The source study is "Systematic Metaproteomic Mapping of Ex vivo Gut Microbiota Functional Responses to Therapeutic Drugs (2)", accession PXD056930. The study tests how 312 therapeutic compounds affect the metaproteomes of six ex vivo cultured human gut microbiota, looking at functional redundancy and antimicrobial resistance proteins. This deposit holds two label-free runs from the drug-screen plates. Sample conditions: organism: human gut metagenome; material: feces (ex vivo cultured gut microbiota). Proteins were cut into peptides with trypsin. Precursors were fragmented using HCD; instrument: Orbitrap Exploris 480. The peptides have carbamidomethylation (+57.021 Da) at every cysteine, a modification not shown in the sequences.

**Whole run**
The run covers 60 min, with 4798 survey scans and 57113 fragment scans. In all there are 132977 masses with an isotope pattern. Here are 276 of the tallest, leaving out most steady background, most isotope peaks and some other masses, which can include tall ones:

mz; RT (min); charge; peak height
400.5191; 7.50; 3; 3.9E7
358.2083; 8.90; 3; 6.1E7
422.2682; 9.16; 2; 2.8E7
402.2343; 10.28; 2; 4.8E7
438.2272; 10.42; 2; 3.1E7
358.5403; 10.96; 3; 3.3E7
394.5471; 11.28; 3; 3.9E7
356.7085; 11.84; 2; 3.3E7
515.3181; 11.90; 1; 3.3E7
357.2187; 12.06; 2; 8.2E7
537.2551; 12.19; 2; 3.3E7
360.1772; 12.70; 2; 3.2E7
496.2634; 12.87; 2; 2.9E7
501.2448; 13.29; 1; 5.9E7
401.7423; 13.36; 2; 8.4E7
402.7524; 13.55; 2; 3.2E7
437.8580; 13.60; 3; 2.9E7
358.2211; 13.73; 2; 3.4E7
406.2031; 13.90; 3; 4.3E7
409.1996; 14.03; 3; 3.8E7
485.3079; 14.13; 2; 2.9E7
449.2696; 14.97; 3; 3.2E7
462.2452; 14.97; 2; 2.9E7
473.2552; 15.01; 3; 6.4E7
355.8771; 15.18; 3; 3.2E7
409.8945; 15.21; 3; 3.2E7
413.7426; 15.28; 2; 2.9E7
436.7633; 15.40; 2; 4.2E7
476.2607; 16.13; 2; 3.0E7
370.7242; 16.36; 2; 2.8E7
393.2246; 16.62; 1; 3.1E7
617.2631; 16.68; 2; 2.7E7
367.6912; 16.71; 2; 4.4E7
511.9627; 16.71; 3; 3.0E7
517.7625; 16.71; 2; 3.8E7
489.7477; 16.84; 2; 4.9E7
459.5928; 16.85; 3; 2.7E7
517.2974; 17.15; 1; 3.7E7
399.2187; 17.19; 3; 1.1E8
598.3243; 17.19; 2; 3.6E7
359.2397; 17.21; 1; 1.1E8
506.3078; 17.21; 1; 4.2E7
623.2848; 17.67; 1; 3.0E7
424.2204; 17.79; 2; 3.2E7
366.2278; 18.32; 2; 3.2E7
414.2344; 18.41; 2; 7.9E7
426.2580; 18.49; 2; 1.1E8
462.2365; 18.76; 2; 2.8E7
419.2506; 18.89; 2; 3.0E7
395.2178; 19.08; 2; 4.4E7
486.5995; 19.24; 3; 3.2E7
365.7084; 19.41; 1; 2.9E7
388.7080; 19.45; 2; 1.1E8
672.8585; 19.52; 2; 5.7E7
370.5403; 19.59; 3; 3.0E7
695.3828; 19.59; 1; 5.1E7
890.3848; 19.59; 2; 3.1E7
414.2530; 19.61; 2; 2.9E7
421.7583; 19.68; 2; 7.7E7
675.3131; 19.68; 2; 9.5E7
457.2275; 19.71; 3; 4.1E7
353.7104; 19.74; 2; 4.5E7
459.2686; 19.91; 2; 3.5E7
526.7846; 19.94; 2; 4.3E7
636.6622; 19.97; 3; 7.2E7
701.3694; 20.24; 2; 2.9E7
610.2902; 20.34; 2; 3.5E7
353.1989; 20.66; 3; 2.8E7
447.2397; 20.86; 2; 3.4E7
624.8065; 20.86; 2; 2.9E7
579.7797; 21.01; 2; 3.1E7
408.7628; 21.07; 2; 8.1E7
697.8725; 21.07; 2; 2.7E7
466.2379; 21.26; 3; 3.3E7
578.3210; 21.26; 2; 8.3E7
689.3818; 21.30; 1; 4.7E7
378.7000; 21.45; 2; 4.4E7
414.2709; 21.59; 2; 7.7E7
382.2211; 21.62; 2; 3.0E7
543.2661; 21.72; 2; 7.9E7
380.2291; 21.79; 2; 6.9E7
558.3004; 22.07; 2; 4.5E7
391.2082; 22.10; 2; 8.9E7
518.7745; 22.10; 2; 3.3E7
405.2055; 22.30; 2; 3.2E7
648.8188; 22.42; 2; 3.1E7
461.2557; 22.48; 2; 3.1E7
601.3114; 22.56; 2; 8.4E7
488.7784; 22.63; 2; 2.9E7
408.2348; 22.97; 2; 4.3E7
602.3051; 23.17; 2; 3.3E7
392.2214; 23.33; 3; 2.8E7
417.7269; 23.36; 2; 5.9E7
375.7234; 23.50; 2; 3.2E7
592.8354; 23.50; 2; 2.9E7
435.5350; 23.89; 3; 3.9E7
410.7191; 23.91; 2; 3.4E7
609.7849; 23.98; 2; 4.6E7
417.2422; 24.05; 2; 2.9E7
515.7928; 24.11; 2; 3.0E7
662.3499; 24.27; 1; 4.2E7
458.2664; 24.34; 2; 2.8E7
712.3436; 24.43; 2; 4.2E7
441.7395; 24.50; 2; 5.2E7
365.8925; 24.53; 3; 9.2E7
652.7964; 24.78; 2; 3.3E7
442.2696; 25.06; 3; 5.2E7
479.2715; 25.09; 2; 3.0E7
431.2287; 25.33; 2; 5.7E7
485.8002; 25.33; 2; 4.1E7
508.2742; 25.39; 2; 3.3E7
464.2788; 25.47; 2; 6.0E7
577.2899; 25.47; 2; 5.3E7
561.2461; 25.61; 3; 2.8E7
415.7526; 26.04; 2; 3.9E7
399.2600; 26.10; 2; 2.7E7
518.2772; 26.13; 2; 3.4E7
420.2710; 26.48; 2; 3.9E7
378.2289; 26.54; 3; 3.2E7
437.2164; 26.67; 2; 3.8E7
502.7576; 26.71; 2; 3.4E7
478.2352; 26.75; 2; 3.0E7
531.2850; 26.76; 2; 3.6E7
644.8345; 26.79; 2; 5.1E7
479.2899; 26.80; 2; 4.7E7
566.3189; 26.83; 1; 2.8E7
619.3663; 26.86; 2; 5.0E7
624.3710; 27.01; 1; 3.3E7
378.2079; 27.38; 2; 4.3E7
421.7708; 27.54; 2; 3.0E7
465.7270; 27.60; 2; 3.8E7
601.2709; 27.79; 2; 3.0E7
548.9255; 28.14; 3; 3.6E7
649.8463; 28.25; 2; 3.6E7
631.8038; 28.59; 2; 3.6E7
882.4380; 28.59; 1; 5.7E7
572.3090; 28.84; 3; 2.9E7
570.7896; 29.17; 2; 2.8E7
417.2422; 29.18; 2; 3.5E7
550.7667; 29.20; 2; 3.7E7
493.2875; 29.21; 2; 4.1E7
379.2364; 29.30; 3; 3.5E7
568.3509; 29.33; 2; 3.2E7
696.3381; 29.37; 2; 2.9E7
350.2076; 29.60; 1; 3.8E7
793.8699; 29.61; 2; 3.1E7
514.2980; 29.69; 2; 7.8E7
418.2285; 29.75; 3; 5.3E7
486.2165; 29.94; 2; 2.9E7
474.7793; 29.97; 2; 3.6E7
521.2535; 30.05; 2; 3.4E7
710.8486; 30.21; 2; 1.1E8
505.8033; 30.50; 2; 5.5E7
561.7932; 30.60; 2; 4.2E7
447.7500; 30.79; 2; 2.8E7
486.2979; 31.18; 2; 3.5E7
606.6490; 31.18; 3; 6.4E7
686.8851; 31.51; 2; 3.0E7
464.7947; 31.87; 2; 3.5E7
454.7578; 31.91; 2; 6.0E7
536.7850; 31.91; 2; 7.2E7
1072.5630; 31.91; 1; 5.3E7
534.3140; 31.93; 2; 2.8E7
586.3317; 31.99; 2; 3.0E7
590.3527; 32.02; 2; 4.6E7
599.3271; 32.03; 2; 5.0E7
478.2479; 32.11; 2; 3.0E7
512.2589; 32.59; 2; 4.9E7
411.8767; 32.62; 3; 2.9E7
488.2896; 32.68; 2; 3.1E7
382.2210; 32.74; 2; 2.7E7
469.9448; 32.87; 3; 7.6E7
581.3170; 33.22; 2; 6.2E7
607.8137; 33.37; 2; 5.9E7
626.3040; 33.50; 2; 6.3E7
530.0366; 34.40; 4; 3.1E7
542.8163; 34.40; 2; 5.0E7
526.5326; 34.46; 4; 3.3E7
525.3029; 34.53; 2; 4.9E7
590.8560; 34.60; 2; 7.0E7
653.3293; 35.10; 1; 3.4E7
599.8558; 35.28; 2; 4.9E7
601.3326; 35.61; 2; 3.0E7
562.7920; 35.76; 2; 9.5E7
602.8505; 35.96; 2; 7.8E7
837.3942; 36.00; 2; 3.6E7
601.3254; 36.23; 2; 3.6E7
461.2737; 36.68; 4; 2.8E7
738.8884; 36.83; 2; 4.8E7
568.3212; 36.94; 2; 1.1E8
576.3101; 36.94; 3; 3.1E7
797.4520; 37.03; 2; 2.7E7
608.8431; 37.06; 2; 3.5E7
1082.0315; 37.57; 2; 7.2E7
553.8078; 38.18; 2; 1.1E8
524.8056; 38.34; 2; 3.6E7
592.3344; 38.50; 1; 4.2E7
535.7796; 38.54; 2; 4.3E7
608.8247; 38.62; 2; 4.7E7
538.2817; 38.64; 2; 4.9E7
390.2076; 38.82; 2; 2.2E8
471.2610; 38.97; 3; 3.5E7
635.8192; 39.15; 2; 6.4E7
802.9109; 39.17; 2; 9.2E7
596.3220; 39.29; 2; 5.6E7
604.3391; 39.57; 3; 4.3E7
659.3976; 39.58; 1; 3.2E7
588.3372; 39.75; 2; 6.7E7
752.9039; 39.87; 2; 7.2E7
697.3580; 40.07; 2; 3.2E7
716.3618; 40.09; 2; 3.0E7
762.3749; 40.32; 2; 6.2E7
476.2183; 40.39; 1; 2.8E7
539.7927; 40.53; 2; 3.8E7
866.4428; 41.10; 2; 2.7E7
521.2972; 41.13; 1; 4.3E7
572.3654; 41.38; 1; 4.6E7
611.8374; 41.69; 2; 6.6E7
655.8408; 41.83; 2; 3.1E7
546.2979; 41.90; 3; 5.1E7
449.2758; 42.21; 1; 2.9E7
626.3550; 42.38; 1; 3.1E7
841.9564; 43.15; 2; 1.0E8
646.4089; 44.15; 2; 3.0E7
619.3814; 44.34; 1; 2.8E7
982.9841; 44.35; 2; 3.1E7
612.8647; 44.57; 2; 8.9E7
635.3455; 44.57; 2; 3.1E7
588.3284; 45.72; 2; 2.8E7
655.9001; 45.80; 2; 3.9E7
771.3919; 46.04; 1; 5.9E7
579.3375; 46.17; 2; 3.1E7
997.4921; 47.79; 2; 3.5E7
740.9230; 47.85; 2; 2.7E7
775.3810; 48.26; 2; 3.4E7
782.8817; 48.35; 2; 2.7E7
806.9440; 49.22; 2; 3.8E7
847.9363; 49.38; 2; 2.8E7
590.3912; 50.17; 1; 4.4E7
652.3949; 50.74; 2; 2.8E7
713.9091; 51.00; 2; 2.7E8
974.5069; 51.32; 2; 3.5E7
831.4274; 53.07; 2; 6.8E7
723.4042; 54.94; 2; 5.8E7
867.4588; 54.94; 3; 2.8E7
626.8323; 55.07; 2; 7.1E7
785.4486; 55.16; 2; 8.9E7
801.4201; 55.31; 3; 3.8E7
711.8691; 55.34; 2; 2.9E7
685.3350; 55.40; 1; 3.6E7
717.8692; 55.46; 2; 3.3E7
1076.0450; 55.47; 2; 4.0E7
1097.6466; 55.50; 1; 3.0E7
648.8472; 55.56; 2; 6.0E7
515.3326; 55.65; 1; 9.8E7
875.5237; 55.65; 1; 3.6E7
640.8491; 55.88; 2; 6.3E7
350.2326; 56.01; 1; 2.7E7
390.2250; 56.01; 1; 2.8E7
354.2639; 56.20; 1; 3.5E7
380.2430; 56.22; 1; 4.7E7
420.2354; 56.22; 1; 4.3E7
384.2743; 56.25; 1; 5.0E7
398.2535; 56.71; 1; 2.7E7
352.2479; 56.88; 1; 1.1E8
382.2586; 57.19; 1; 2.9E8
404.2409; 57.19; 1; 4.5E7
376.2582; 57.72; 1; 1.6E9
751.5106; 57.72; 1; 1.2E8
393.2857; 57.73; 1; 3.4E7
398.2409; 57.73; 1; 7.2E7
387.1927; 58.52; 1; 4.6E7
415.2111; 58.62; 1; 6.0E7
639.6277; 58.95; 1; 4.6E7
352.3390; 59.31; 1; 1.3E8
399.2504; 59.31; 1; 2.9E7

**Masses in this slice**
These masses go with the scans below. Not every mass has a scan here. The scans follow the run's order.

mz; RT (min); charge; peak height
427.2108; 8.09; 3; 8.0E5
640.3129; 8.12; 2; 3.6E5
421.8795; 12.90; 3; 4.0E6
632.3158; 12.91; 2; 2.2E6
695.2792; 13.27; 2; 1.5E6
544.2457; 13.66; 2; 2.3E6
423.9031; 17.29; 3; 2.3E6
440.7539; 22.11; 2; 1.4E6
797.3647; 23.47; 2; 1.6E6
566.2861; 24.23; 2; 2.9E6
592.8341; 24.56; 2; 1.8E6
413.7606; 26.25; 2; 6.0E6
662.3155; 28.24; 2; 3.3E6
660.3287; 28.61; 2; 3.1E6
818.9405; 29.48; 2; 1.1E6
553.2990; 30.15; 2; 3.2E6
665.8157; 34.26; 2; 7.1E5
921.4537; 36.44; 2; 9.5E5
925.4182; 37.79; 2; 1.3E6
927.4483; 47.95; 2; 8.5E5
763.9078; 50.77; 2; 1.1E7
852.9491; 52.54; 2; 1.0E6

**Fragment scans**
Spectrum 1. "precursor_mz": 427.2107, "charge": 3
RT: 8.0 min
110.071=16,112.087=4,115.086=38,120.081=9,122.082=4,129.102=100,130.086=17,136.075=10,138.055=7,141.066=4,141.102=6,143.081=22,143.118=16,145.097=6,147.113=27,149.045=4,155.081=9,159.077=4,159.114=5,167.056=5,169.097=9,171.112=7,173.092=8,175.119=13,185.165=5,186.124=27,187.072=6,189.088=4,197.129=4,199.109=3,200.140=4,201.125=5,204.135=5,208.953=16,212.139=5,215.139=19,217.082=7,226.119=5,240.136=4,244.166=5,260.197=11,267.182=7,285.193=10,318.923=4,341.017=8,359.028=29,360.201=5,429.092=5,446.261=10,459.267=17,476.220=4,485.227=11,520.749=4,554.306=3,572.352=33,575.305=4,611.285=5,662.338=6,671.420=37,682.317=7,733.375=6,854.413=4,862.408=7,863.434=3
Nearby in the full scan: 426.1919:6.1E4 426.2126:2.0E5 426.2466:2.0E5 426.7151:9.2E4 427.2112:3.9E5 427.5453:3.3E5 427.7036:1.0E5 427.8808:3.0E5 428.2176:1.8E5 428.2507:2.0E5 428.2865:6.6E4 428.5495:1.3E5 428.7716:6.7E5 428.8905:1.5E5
Assigned peaks: y_1 147.113; y_2 260.197; y_4 446.261; y_5 575.305; y_6 662.338; y_7 733.375; y_8 862.408; b_2 143.081; y_1-H2O 129.102; y_1-NH3 130.086; b_3-CH4SO 226.119; a_2 115.086; int(AM[+15.9949]KE) 476.220
Possible identities: {"AAM[+15.9949]KEASEGELK": "99%"}

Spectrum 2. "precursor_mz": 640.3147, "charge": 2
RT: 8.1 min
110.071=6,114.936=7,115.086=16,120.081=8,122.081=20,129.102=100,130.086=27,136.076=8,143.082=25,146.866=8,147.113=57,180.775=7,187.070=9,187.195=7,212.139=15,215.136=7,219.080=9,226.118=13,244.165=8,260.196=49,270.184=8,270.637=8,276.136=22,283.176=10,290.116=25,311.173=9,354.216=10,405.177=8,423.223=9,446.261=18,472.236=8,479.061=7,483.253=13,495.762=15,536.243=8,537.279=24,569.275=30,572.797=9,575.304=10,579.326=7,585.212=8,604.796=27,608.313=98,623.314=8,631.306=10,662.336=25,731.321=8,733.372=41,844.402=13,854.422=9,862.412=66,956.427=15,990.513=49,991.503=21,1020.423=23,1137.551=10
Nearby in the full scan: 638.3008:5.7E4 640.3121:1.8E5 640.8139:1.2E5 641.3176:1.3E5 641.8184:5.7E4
Same neutral mass as scan 1, at another charge and at about the same time. Shared peaks include that scan's b_2, y_1, y_2, y_4, y_5, y_6, y_7 and y_8.
Assigned peaks: y_1 147.113; y_2 260.196; y_4 446.261; y_5 575.304; y_6 662.336; y_7 733.372; y_8 862.412; y_9 990.513; y_9²⁺ 495.762; y_10 1137.551; y_10²⁺ 569.275; y_11²⁺ 604.796; b_2 143.082; b_3 290.116; b_10 1020.423; y_1-H2O 129.102; y_1-NH3 130.086; y_8-H2O 844.402; y_10-CH4SO²⁺ 537.279; y_11-CH4SO²⁺ 572.797; b_3-CH4SO 226.118; b_4-CH4SO 354.216; b_5-CH4SO 483.253; b_10-CH4SO 956.427; a_2 115.086; parent-CH4SO²⁺ 608.313; parent-H2O²⁺ 631.306; int(EG) 187.070; int(AM[+15.9949]) 219.080; int(M[+15.9949]K) 276.136; int(M[+15.9949]KE) 405.177
Possible identities: {"AAM[+15.9949]KEASEGELK": "99%"}

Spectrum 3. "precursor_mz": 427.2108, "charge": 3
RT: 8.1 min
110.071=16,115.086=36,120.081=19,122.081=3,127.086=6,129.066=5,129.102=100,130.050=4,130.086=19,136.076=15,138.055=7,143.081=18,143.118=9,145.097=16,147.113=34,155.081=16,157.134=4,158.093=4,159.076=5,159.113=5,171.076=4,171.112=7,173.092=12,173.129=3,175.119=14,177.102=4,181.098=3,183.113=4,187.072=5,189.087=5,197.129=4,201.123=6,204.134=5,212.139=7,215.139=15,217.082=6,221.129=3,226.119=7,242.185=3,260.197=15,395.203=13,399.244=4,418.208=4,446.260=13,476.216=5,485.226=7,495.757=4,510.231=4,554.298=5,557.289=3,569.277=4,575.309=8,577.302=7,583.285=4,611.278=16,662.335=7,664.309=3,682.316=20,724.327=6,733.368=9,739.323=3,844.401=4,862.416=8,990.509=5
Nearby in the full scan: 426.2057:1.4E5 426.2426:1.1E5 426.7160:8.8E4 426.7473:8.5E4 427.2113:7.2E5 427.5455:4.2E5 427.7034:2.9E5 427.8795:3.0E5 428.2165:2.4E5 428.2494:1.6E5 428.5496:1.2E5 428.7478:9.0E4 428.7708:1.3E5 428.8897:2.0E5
The same precursor as scan 1 and at about the same time. Shared peaks include that scan's b_2, y_1, y_2, y_4, y_5, y_6, y_7 and y_8.
Assigned peaks: y_1 147.113; y_2 260.197; y_4 446.260; y_5 575.309; y_6 662.335; y_7 733.368; y_8 862.416; y_9 990.509; y_9²⁺ 495.757; y_10²⁺ 569.277; b_2 143.081; b_4 418.208; y_1-H2O 129.102; y_1-NH3 130.086; y_2-H2O 242.185; y_5-H2O 557.289; y_8-H2O 844.401; b_3-CH4SO 226.119; a_2 115.086; int(AM[+15.9949]KE) 476.216
Possible identities: {"AAM[+15.9949]KEASEGELK": "99%"}

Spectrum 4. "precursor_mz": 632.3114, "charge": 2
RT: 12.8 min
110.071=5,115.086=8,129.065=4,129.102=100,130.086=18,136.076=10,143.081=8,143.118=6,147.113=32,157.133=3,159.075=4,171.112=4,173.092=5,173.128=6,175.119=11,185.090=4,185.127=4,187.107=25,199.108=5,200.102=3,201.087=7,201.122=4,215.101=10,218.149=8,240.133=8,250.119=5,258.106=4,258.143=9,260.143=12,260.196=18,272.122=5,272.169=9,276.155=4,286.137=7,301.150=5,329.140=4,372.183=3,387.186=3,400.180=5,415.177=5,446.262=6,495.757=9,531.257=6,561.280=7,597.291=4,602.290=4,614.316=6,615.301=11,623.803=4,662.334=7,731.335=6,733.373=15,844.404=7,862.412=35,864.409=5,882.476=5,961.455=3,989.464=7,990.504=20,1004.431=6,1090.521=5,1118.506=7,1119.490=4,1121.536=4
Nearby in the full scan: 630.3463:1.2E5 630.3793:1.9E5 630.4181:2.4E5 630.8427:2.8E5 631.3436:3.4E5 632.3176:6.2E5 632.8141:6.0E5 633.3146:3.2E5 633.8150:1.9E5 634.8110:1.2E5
Relative to scan 1, the neutral mass is about 16.00 Da lighter. Shared peaks include scan 1's b_2, y_1, y_2, y_4, y_6, y_7 and y_8.
Assigned peaks: y_1 147.113; y_2 260.196; y_4 446.262; y_6 662.334; y_7 733.373; y_8 862.412; y_9 990.504; y_9²⁺ 495.757; y_10 1121.536; y_10²⁺ 561.280; b_2 143.081; b_5 531.257; b_6 602.290; b_10 1004.431; y_1-H2O 129.102; y_1-NH3 130.086; y_8-H2O 844.404; a_2 115.086; parent-NH3²⁺ 623.803
Possible identities: {"AAMKEASEGELK": "90%"}

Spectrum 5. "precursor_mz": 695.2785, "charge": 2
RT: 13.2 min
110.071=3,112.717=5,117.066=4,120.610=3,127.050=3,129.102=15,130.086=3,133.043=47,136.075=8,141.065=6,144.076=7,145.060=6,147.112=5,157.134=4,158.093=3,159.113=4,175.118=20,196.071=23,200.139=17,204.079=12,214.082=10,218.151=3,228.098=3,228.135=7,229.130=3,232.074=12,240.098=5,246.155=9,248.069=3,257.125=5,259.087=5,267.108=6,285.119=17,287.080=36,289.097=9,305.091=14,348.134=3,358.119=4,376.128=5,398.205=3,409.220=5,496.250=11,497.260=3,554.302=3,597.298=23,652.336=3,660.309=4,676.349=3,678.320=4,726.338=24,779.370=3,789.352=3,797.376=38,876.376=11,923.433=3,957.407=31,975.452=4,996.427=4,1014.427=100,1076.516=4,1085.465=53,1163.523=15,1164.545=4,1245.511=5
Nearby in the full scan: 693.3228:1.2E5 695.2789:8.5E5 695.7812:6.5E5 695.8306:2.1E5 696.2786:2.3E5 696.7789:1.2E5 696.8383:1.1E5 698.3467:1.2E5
Assigned peaks: y_1 175.118; y_2 246.155; y_3 409.220; y_4 496.250; y_5 597.298; y_6 726.338; y_7 797.376; y_8 957.407; y_9 1014.427; y_10 1085.465; b_2 145.060; b_3 305.091; b_4 376.128; y_1-NH3 158.093; y_2-NH3 229.130; y_7-H2O 779.370; y_9-H2O 996.427; b_2-H2O 127.050; b_3-H2O 287.080; b_4-H2O 358.119; a_2 117.066; a_4 348.134; int(CA-CO) 204.079; int(CA) 232.074; int(SC) 248.069; int(CAG) 289.097; imm C(cam) 133.043; imm Y 136.075
Possible identities: {"GSCAGCAETSYAR": "99%"}

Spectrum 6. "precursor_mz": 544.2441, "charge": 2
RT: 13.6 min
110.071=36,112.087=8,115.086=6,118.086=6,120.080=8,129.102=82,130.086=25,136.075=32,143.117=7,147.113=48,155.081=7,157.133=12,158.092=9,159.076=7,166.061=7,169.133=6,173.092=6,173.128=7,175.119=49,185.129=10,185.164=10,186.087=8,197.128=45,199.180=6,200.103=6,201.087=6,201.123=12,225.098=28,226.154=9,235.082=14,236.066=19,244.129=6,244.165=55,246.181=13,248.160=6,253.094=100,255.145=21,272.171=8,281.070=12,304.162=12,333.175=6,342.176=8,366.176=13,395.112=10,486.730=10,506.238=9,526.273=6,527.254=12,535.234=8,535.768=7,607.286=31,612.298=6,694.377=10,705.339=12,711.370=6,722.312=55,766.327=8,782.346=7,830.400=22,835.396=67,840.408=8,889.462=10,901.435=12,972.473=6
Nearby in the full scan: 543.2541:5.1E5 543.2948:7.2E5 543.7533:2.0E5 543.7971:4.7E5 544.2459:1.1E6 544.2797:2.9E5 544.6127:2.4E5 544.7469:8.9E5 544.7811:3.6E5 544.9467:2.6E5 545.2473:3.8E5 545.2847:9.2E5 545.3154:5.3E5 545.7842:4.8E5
Assigned peaks: y_1 175.119; y_2 304.162; y_4 506.238; y_5 607.286; y_6 722.312; y_7 835.396; y_8²⁺ 486.730; b_2 253.094; b_3 366.176; y_1-NH3 158.092; b_2-H2O 235.082; a_2 225.098; parent-H2O²⁺ 535.234; int(AE-CO) 173.092; int(AE) 201.087; imm H 110.071; imm R-NH3 112.087
Possible identities: {"DHLDTMAER": "99%"}

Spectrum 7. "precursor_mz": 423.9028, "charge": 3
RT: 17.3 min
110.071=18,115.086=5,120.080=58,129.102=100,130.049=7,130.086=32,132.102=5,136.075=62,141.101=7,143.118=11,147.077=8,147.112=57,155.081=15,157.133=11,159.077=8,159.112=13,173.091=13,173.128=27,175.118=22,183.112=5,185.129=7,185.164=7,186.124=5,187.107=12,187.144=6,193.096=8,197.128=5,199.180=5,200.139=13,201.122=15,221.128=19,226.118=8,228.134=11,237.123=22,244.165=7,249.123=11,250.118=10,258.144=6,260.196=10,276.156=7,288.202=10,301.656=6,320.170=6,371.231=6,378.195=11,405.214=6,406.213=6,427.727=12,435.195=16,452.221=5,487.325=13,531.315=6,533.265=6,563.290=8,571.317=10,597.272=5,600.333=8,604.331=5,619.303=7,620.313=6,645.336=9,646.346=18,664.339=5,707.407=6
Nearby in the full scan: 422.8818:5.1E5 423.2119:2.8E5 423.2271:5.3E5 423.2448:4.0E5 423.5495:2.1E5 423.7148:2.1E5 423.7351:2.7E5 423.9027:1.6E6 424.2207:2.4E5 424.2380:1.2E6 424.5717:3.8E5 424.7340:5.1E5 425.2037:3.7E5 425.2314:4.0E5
Assigned peaks: y_1 147.112; y_2 260.196; y_4 487.325; y_4²⁺ 244.165; y_6 707.407; b_2 320.170; b_3 435.195; b_4 563.290; b_5 620.313; y_1-H2O 129.102; y_1-NH3 130.086; y_3-NH3 371.231; b_5-H2O²⁺ 301.656; imm Y 136.075
Possible identities: {"RYDKGYVQLK": "99%"}

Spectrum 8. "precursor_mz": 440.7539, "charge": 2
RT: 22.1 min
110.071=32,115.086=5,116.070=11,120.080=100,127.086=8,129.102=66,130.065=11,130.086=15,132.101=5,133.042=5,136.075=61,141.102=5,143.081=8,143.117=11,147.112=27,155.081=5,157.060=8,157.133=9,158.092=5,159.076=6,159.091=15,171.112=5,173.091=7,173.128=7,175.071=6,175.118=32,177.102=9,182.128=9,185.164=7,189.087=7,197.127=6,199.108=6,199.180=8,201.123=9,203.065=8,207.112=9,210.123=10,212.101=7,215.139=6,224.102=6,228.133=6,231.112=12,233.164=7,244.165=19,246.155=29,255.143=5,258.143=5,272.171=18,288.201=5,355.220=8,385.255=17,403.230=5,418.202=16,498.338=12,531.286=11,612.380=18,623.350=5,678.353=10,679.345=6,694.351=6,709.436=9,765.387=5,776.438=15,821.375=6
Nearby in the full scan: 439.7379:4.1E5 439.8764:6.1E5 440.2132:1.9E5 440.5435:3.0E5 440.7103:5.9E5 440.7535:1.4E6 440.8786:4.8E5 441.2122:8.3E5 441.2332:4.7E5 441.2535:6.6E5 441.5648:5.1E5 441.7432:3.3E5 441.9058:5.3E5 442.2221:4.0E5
Assigned peaks: y_1 175.118; y_2 272.171; y_3 385.255; y_4 498.338; y_5 612.380; y_6 709.436; y_6²⁺ 355.220; y_1-NH3 158.092; y_2-NH3 255.143
Possible identities: {"NGPNILPR": "90%"}

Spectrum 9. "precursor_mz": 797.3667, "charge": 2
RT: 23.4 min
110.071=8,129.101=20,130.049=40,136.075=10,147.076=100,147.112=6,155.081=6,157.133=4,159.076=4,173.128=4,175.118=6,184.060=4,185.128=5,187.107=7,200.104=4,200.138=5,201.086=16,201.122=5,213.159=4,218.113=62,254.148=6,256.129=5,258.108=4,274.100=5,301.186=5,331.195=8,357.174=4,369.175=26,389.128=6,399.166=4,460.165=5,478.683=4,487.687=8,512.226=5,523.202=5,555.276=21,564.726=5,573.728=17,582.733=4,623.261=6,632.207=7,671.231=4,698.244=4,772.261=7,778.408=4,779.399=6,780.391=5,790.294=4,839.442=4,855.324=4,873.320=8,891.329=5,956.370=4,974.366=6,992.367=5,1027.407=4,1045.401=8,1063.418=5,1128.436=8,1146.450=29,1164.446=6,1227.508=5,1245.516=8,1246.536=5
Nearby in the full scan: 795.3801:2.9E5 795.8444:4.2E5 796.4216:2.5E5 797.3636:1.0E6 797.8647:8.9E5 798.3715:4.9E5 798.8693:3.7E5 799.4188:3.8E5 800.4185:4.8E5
Assigned peaks: y_1 147.076; y_2 218.113; y_3 331.195; b_2 159.076; b_3 274.100; b_4 389.128; b_5 460.165; b_7 632.207; b_10 891.329; b_11 992.367; b_12 1063.418; b_13 1164.446; y_1-NH3 130.049; y_2-H2O 200.104; y_2-NH3 201.086; b_8-H2O 671.231; b_9-H2O 772.261; b_10-H2O 873.320; b_11-H2O 974.366; b_12-H2O 1045.401; b_13-H2O 1146.450; b_14-H2O 1245.516; int(LA-CO) 157.133; int(TV-CO) 173.128; int(LA) 185.128; int(TV) 201.122; int(VL) 213.159
Possible identities: {"TGDDAGDGTTTATVLAQ": "99%"}

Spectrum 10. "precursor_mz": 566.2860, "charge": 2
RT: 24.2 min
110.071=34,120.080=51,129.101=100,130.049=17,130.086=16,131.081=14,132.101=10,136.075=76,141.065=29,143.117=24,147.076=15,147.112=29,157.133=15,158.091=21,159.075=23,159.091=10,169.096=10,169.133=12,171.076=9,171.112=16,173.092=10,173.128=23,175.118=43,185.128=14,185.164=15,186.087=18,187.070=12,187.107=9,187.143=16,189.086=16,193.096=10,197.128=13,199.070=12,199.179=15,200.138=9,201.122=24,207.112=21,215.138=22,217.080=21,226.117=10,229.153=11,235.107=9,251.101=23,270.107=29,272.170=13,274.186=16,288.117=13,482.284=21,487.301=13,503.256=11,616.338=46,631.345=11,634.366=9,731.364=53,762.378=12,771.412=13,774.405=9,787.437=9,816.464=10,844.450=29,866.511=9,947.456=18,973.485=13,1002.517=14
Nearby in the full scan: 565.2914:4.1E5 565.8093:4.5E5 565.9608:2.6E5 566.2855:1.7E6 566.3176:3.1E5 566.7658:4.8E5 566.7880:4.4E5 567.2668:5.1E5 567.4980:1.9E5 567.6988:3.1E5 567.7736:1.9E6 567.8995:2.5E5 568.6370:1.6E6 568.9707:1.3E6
Assigned peaks: y_1 175.118; y_4 487.301; y_5 616.338; y_6 731.364; y_7 844.450; y_8 973.485; b_2 159.075; b_3 288.117; y_1-NH3 158.091; b_2-H2O 141.065; b_3-H2O 270.107; a_2 131.081
Possible identities: {"ASEIDEALQR": "95%"}

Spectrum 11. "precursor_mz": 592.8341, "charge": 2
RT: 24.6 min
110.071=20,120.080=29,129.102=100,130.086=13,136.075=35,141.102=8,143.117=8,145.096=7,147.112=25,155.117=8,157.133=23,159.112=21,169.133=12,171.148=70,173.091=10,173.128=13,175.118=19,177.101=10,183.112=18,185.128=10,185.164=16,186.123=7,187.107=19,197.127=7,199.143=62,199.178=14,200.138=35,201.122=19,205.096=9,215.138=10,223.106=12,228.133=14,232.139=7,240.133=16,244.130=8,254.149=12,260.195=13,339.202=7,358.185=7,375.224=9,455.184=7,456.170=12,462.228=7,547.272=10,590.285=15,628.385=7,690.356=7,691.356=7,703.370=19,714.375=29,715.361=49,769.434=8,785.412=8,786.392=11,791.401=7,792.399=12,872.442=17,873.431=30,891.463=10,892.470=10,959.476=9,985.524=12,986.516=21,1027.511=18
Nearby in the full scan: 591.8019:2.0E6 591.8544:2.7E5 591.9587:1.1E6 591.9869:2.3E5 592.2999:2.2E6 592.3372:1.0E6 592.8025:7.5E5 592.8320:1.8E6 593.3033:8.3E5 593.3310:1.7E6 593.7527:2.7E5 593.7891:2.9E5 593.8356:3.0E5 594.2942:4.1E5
Assigned peaks: y_1 147.112; y_2 260.195; y_3 375.224; y_5 547.272; y_7 715.361; y_7²⁺ 358.185; y_8 786.392; y_9 873.431; y_10 986.516; b_2 199.143; y_1-H2O 129.102; y_1-NH3 130.086; a_2 171.148; int(APA) 240.133; int(PAGN[+0.9840]D) 456.170
Possible identities: {"VVISAPAGN[+0.9840]DLK": "90%"}

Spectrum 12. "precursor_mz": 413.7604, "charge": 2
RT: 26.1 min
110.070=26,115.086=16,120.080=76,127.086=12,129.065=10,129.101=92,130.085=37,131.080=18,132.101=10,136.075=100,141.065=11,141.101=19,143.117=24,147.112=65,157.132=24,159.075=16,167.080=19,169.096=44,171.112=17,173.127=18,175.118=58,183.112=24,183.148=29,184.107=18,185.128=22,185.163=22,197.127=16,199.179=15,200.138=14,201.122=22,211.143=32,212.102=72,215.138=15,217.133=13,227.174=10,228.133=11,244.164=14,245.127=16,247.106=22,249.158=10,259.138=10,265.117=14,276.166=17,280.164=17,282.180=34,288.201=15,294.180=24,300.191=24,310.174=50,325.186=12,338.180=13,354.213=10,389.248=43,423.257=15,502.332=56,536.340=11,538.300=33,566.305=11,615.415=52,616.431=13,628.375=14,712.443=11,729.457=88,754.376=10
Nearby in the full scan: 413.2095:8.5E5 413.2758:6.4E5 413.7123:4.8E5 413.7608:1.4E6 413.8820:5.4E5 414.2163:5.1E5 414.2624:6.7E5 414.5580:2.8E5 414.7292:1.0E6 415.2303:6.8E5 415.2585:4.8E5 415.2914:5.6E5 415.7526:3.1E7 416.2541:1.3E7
Assigned peaks: y_1 175.118; y_2 276.166; y_3 389.248; y_4 502.332; y_5 615.415; y_6 729.457; b_2 212.102; b_3 325.186; y_2-NH3 259.138; a_2 184.107
Possible identities: {"PNILLTR": "90%", "PGGLLTLR": "10%"}
The evidence is split between these peptides.

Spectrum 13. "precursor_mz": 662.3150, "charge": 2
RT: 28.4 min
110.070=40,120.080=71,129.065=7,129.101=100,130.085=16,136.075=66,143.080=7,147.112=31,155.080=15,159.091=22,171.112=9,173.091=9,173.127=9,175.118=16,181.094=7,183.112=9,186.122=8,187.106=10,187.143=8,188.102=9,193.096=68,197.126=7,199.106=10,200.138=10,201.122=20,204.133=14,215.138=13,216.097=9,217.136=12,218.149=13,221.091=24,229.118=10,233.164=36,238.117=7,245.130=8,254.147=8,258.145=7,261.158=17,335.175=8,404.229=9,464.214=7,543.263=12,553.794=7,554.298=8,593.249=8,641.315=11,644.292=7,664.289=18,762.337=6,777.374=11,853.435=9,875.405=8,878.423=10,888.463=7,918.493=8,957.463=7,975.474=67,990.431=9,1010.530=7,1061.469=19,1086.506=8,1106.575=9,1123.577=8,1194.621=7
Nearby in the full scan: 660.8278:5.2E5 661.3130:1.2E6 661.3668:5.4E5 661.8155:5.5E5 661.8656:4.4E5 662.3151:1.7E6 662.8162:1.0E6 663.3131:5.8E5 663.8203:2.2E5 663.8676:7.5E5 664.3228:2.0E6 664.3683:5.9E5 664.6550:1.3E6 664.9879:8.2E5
Assigned peaks: y_1 147.112; y_2 204.133; y_3 335.175; y_4 464.214; y_6 664.289; y_7 777.374; y_8 878.423; y_9 975.474; b_2 221.091; y_1-H2O 129.101; y_1-NH3 130.085; y_2-H2O 186.122; y_2-NH3 187.106; y_9-H2O 957.463; y_10-NH3 1086.506; y_10-H2O²⁺ 543.263; a_2 193.096; imm Y 136.075
Possible identities: {"GYQPTLAEEMGK": "99%"}

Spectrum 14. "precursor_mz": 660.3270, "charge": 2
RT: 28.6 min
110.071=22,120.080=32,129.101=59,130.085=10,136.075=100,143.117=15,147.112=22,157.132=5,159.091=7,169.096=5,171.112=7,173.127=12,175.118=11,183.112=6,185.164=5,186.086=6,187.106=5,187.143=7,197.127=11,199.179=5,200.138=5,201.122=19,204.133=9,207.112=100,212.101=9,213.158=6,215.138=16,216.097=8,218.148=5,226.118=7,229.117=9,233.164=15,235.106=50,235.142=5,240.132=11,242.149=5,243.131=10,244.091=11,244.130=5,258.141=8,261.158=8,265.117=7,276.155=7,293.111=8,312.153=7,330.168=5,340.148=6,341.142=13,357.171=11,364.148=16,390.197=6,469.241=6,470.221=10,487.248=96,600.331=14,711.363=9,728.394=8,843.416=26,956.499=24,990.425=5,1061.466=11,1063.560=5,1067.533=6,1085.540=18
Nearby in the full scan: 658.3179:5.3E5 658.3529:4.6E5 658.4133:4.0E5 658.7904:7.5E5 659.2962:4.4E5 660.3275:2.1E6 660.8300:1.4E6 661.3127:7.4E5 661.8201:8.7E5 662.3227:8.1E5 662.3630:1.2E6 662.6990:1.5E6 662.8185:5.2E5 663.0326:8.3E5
Assigned peaks: y_1 147.112; y_2 276.155; y_3 390.197; y_4 487.248; y_5 600.331; y_6 728.394; y_7 843.416; y_8 956.499; y_9 1085.540; b_2 235.106; b_3 364.148; y_1-H2O 129.101; y_1-NH3 130.085; y_2-H2O 258.141; y_4-H2O 469.241; y_4-NH3 470.221; y_6-NH3 711.363; y_9-H2O 1067.533; a_2 207.112; int(LD-CO) 201.122; int(PN) 212.101; int(EL-CO) 215.138; int(DQ-CO) 216.097; int(LD) 229.117; int(QL) 242.149; int(EL) 243.131; int(DQ) 244.091; int(YE-CO) 265.117; int(YE) 293.111; int(PNE) 341.142; imm Y 136.075
Possible identities: {"AYELDQLPNEK": "99%"}

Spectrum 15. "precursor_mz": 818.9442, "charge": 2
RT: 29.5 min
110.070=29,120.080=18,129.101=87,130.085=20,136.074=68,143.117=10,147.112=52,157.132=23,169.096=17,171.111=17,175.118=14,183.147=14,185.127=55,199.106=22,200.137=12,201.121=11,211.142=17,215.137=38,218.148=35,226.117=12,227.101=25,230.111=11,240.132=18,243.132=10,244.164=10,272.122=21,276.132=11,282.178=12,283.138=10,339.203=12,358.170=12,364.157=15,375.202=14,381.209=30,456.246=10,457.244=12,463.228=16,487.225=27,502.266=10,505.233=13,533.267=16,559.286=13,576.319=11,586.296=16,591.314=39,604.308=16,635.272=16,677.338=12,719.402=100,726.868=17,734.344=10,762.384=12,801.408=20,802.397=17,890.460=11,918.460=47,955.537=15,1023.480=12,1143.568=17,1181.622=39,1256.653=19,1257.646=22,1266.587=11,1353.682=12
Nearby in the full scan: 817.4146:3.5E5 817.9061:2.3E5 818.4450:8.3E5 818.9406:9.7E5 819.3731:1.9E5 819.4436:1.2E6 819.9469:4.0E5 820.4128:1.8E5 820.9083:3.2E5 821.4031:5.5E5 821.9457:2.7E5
Assigned peaks: y_1 147.112; y_2 218.148; y_3 381.209; y_7 719.402; y_11 1181.622; y_11²⁺ 591.314; y_13²⁺ 677.338; y_14²⁺ 726.868; y_15²⁺ 762.384; b_2 185.127; b_5 456.246; b_9 918.460; b_12 1143.568; b_13 1256.653; y_1-H2O 129.101; y_1-NH3 130.085; y_2-H2O 200.137; y_2-NH3 201.121; a_2 157.132; a_9 890.460; int(AV-CO) 143.117; int(PA) 169.096; int(AV) 171.111; int(PE-CO) 199.106; int(PAG) 226.117; int(PE) 227.101; int(VGD) 272.122; int(PAGI) 339.203; int(PEH) 364.157; int(PEHV) 463.228; int(PAGIY) 502.266; imm H 110.070; imm Y 136.074; b_13 isotope 1257.646
Possible identities: {"LAVGDPEHVPAGIYAK": "90%"}

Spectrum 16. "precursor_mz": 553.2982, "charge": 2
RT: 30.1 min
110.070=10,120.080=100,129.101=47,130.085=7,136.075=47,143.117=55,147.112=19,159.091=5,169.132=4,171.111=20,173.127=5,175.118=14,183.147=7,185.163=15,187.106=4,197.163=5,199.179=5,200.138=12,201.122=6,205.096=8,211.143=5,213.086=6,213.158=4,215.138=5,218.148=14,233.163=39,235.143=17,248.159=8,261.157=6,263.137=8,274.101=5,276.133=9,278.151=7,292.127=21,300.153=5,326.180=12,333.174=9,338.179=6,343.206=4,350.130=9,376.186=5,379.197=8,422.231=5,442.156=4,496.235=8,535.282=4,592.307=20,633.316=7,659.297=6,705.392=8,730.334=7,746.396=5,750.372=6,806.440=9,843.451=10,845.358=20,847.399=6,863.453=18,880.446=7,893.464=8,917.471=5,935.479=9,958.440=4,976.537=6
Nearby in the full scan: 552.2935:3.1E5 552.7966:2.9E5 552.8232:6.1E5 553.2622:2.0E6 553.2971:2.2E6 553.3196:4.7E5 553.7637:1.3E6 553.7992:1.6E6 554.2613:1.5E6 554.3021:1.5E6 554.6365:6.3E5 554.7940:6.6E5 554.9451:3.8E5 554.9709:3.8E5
Assigned peaks: y_1 147.112; y_2 248.159; y_3 379.197; y_5 535.282; y_6 592.307; y_7 705.392; y_8 806.440; y_9 935.479; b_2 171.111; b_3 300.153; y_1-H2O 129.101; y_1-NH3 130.085; y_9-H2O 917.471; a_2 143.117
Possible identities: {"GIETLGGVMTK": "99%"}

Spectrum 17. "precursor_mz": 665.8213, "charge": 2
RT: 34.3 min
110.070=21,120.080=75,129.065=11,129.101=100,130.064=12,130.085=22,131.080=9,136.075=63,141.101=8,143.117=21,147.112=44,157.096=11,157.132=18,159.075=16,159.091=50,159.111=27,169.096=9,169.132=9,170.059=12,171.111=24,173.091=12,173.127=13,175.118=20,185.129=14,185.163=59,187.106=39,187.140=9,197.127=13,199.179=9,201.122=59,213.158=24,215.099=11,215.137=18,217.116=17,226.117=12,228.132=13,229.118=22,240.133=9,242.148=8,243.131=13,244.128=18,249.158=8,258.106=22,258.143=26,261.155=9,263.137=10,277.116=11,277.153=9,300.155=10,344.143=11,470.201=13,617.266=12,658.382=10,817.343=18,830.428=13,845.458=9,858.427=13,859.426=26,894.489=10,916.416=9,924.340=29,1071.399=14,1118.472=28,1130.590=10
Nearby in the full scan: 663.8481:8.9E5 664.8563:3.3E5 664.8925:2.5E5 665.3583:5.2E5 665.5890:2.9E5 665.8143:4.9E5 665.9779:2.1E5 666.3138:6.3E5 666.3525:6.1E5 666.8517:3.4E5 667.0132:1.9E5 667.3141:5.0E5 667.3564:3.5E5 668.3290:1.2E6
Assigned peaks: y_1 147.112; y_3 470.201; y_4 617.266; y_6 817.343; y_7 916.416; y_9 1118.472; b_2 213.158; y_1-H2O 129.101; y_1-NH3 130.085; a_2 185.163; int(VAE) 300.155; imm F 120.080; imm Y 136.075
Possible identities: {"VLSDVAEFCYK": "99%"}

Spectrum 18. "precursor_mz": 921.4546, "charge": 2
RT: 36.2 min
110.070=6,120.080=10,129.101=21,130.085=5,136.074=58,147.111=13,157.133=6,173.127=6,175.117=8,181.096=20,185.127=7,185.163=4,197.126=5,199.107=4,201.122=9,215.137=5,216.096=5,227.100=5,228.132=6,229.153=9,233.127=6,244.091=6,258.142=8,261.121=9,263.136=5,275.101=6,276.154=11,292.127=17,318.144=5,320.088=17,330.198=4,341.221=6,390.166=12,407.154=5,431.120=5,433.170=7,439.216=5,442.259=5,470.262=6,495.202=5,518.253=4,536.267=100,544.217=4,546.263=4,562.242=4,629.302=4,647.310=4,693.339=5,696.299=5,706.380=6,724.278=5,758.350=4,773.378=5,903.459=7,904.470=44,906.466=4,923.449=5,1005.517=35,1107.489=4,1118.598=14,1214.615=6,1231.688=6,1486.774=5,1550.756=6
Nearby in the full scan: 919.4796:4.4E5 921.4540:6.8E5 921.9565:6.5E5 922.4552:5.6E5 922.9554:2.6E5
Assigned peaks: y_1 147.111; y_2 276.154; y_3 439.216; y_4 536.267; y_6 706.380; y_8 904.470; y_9 1005.517; y_10 1118.598; y_11 1231.688; y_14 1550.756; b_2 292.127; b_3 407.154; y_1-H2O 129.101; y_1-NH3 130.085; y_2-H2O 258.142; y_4-H2O 518.253; y_14-CH4SO 1486.774; b_2-NH3 275.101; b_7-CH4SO 773.378; int(TP-H2O) 181.096; int(IT-H2O) 197.126; int(TP) 199.107; int(IT) 215.137; int(QD-CO) 216.096; int(PY-CO) 233.127; int(QD) 244.091; int(PY) 261.121; int(GM[+15.9949]L) 318.144; int(DGM[+15.9949]) 320.088; int(PYE) 390.166; int(DGM[+15.9949]L) 433.170; imm Y 136.074
Possible identities: {"YQDGM[+15.9949]LITPTGIPYEK": "99%"}

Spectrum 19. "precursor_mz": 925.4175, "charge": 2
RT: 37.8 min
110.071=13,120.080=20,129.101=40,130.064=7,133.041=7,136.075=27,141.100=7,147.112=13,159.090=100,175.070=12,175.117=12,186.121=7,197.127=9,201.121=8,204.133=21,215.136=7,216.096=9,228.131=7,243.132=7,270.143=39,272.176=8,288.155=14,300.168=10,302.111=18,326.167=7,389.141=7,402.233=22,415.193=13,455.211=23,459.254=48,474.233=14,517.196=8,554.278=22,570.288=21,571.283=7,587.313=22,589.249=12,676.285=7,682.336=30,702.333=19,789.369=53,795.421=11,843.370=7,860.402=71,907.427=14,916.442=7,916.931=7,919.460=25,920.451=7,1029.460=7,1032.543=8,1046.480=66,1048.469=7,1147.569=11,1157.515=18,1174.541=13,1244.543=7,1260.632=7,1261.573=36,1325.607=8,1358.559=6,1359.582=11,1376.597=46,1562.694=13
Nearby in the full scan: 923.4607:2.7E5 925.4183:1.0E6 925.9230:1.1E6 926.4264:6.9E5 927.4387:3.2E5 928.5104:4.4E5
Assigned peaks: y_1 147.112; y_2 204.133; y_4 402.233; y_5 459.254; y_6 587.313; y_7 702.333; y_8 789.369; y_9 860.402; y_10 1046.480; y_11 1174.541; y_12 1261.573; y_13 1376.597; y_14 1562.694; b_2 175.070; b_3 288.155; b_4 474.233; b_6 676.285; y_1-H2O 129.101; y_2-H2O 186.121; y_6-NH3 570.288; y_9-NH3 843.370; y_10-NH3 1029.460; y_11-NH3 1157.515; y_12-NH3 1244.543; y_13-NH3 1359.582; b_3-H2O 270.143; int(SL) 201.121; int(SQ) 216.096; int(LW-CO) 272.176; int(LW) 300.168; int(WD) 302.111; int(WDS) 389.141; int(LWD) 415.193; imm W 159.090
Possible identities: {"SSLWDSQWASDQGPTGK": "99%"}

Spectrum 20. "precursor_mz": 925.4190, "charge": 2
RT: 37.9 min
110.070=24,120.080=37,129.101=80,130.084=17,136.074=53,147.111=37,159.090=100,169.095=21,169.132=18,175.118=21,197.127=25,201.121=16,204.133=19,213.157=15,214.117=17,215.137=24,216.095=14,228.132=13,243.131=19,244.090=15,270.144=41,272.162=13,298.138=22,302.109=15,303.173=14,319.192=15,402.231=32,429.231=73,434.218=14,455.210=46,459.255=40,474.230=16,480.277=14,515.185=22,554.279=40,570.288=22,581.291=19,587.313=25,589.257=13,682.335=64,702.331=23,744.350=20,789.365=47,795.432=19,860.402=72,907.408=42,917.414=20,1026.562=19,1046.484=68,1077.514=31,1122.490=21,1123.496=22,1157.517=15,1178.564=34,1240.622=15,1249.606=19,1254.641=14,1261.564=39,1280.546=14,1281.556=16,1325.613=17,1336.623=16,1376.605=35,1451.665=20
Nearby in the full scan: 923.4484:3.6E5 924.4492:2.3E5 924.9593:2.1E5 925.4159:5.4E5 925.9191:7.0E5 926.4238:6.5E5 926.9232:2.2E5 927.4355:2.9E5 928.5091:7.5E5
The same precursor as scan 19 and at about the same time. Recurring here: that scan's y_5, y_6, y_7, y_8, y_9, y_10, y_12 and y_13.
Assigned peaks: y_1 147.111; y_2 204.133; y_4 402.231; y_5 459.255; y_6 587.313; y_7 702.331; y_8 789.365; y_9 860.402; y_10 1046.484; y_12 1261.564; y_13 1376.605; b_4 474.230; b_5 589.257; y_1-H2O 129.101; y_1-NH3 130.084; y_6-NH3 570.288; y_11-NH3 1157.517; b_3-H2O 270.144; imm W 159.090
Possible identities: {"SSLWDSQWASDQGPTGK": "99%"}

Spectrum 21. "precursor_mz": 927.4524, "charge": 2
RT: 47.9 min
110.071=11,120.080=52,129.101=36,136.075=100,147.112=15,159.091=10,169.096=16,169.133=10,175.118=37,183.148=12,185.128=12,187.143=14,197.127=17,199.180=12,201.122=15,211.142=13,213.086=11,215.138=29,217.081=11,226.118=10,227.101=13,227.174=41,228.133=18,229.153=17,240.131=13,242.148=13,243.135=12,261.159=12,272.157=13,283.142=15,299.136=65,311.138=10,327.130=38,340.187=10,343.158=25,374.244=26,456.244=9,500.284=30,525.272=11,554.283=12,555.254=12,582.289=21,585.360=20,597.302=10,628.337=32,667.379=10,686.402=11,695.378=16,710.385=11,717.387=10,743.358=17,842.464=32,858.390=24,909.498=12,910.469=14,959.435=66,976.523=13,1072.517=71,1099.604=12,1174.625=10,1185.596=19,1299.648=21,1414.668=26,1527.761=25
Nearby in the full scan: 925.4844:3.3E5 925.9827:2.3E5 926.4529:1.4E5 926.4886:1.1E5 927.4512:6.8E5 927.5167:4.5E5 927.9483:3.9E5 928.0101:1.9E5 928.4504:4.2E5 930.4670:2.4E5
Assigned peaks: y_1 175.118; y_4 500.284; y_5 628.337; y_6 743.358; y_7 858.390; y_8 959.435; y_9 1072.517; y_10 1185.596; y_11 1299.648; y_12 1414.668; y_13 1527.761; b_2 327.130; a_2 299.136; int(PL-CO) 183.148; int(LT-CO) 187.143; int(LT-H2O) 197.127; int(LL-CO) 199.180; int(PL) 211.142; int(LT) 215.138; int(TD) 217.081; int(QP) 226.118; int(LL) 227.174; int(NL) 228.133; int(LDN) 343.158; int(LDNL) 456.244; imm Y 136.075
Possible identities: {"YYLDNLLTDDQPLDR": "99%"}

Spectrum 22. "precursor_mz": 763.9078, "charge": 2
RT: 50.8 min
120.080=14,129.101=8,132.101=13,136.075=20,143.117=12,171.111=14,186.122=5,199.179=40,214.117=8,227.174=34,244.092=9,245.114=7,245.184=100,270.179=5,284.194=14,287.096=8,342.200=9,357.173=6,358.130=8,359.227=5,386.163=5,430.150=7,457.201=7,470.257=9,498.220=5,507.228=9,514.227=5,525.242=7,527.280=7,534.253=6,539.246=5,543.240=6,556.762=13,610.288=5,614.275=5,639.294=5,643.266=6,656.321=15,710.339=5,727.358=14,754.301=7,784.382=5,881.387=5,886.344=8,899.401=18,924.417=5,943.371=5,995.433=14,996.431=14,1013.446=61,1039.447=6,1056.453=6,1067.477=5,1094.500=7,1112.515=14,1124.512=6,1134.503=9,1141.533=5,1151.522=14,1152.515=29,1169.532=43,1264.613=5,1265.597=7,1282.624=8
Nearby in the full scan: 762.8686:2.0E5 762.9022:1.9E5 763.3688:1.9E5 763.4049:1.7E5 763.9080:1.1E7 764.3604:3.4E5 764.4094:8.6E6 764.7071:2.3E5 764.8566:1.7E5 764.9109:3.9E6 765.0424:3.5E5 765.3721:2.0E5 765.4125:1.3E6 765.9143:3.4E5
Assigned peaks: y_1 132.101; y_2 245.184; b_2 227.174; b_3 342.200; b_4 470.257; b_5 527.280; b_6 656.321; b_7 727.358; b_8 784.382; b_9 899.401; b_10 1013.446; b_11 1112.515; b_12 1169.532; b_13 1282.624; b_6-NH3 639.294; b_9-H2O 881.387; b_10-H2O 995.433; b_11-H2O 1094.500; b_12-H2O 1151.522; b_12-NH3 1152.515; b_13-H2O 1264.613; b_13-NH3 1265.597; a_2 199.179; a_12 1141.533; int(GL-CO) 143.117; int(GL) 171.111; int(NV-CO) 186.122; int(NV) 214.117; int(DQ) 244.092; int(VGL) 270.179; int(GLL) 284.194; int(GDN) 287.096; int(LDQ) 357.173; int(QGEA) 386.163; b_10-H2O isotope 996.431
Possible identities: {"LLDQGEAGDNVGLLL": "99%"}

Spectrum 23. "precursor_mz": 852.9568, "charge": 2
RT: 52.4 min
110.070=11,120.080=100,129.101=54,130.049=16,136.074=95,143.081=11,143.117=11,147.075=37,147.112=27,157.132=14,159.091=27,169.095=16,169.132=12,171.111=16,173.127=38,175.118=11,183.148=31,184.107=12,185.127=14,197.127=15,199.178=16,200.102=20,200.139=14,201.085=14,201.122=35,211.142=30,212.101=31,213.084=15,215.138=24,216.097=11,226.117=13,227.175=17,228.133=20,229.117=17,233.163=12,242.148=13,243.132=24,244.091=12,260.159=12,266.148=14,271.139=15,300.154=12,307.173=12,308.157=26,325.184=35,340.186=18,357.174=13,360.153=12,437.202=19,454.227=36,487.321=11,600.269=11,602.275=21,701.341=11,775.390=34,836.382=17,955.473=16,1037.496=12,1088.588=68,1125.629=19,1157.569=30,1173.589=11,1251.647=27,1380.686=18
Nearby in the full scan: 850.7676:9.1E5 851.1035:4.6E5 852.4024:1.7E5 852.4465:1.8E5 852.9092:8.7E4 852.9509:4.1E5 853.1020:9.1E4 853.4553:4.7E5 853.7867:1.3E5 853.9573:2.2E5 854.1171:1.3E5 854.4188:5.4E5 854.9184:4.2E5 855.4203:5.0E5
Assigned peaks: y_1 147.112; y_4 487.321; y_9 1088.588; y_10 1251.647; y_11 1380.686; b_2 212.101; b_3 325.184; b_4 454.227; y_1-H2O 129.101; b_3-H2O 307.173; b_3-NH3 308.157; b_4-NH3 437.202; b_5-NH3 600.269; a_2 184.107; int(PLE) 340.186; int(EVQ) 357.174; int(PDF) 360.153; int(PDFLE) 602.275; int(PDFLEV) 701.341; imm F 120.080; imm Y 136.074
Possible identities: {"NPLEYPDFLEVQLK": "90%"}

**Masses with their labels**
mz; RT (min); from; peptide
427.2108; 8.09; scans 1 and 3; AAM[+15.9949]KEASEGELK
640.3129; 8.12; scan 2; AAM[+15.9949]KEASEGELK
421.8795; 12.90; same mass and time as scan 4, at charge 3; AAMKEASEGELK
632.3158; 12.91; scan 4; AAMKEASEGELK
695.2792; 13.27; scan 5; GSCAGCAETSYAR
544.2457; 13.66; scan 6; DHLDTMAER
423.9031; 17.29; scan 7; RYDKGYVQLK
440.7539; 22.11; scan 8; NGPNILPR
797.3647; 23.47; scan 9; TGDDAGDGTTTATVLAQ
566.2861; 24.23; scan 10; ASEIDEALQR
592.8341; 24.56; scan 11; VVISAPAGN[+0.9840]DLK
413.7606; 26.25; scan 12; PNILLTR
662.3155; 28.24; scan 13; GYQPTLAEEMGK
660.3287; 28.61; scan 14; AYELDQLPNEK
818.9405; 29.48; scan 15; LAVGDPEHVPAGIYAK
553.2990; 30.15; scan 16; GIETLGGVMTK
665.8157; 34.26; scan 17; VLSDVAEFCYK
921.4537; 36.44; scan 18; YQDGM[+15.9949]LITPTGIPYEK
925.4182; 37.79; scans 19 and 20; SSLWDSQWASDQGPTGK
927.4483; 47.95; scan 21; YYLDNLLTDDQPLDR
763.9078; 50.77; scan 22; LLDQGEAGDNVGLLL
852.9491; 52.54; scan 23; NPLEYPDFLEVQLK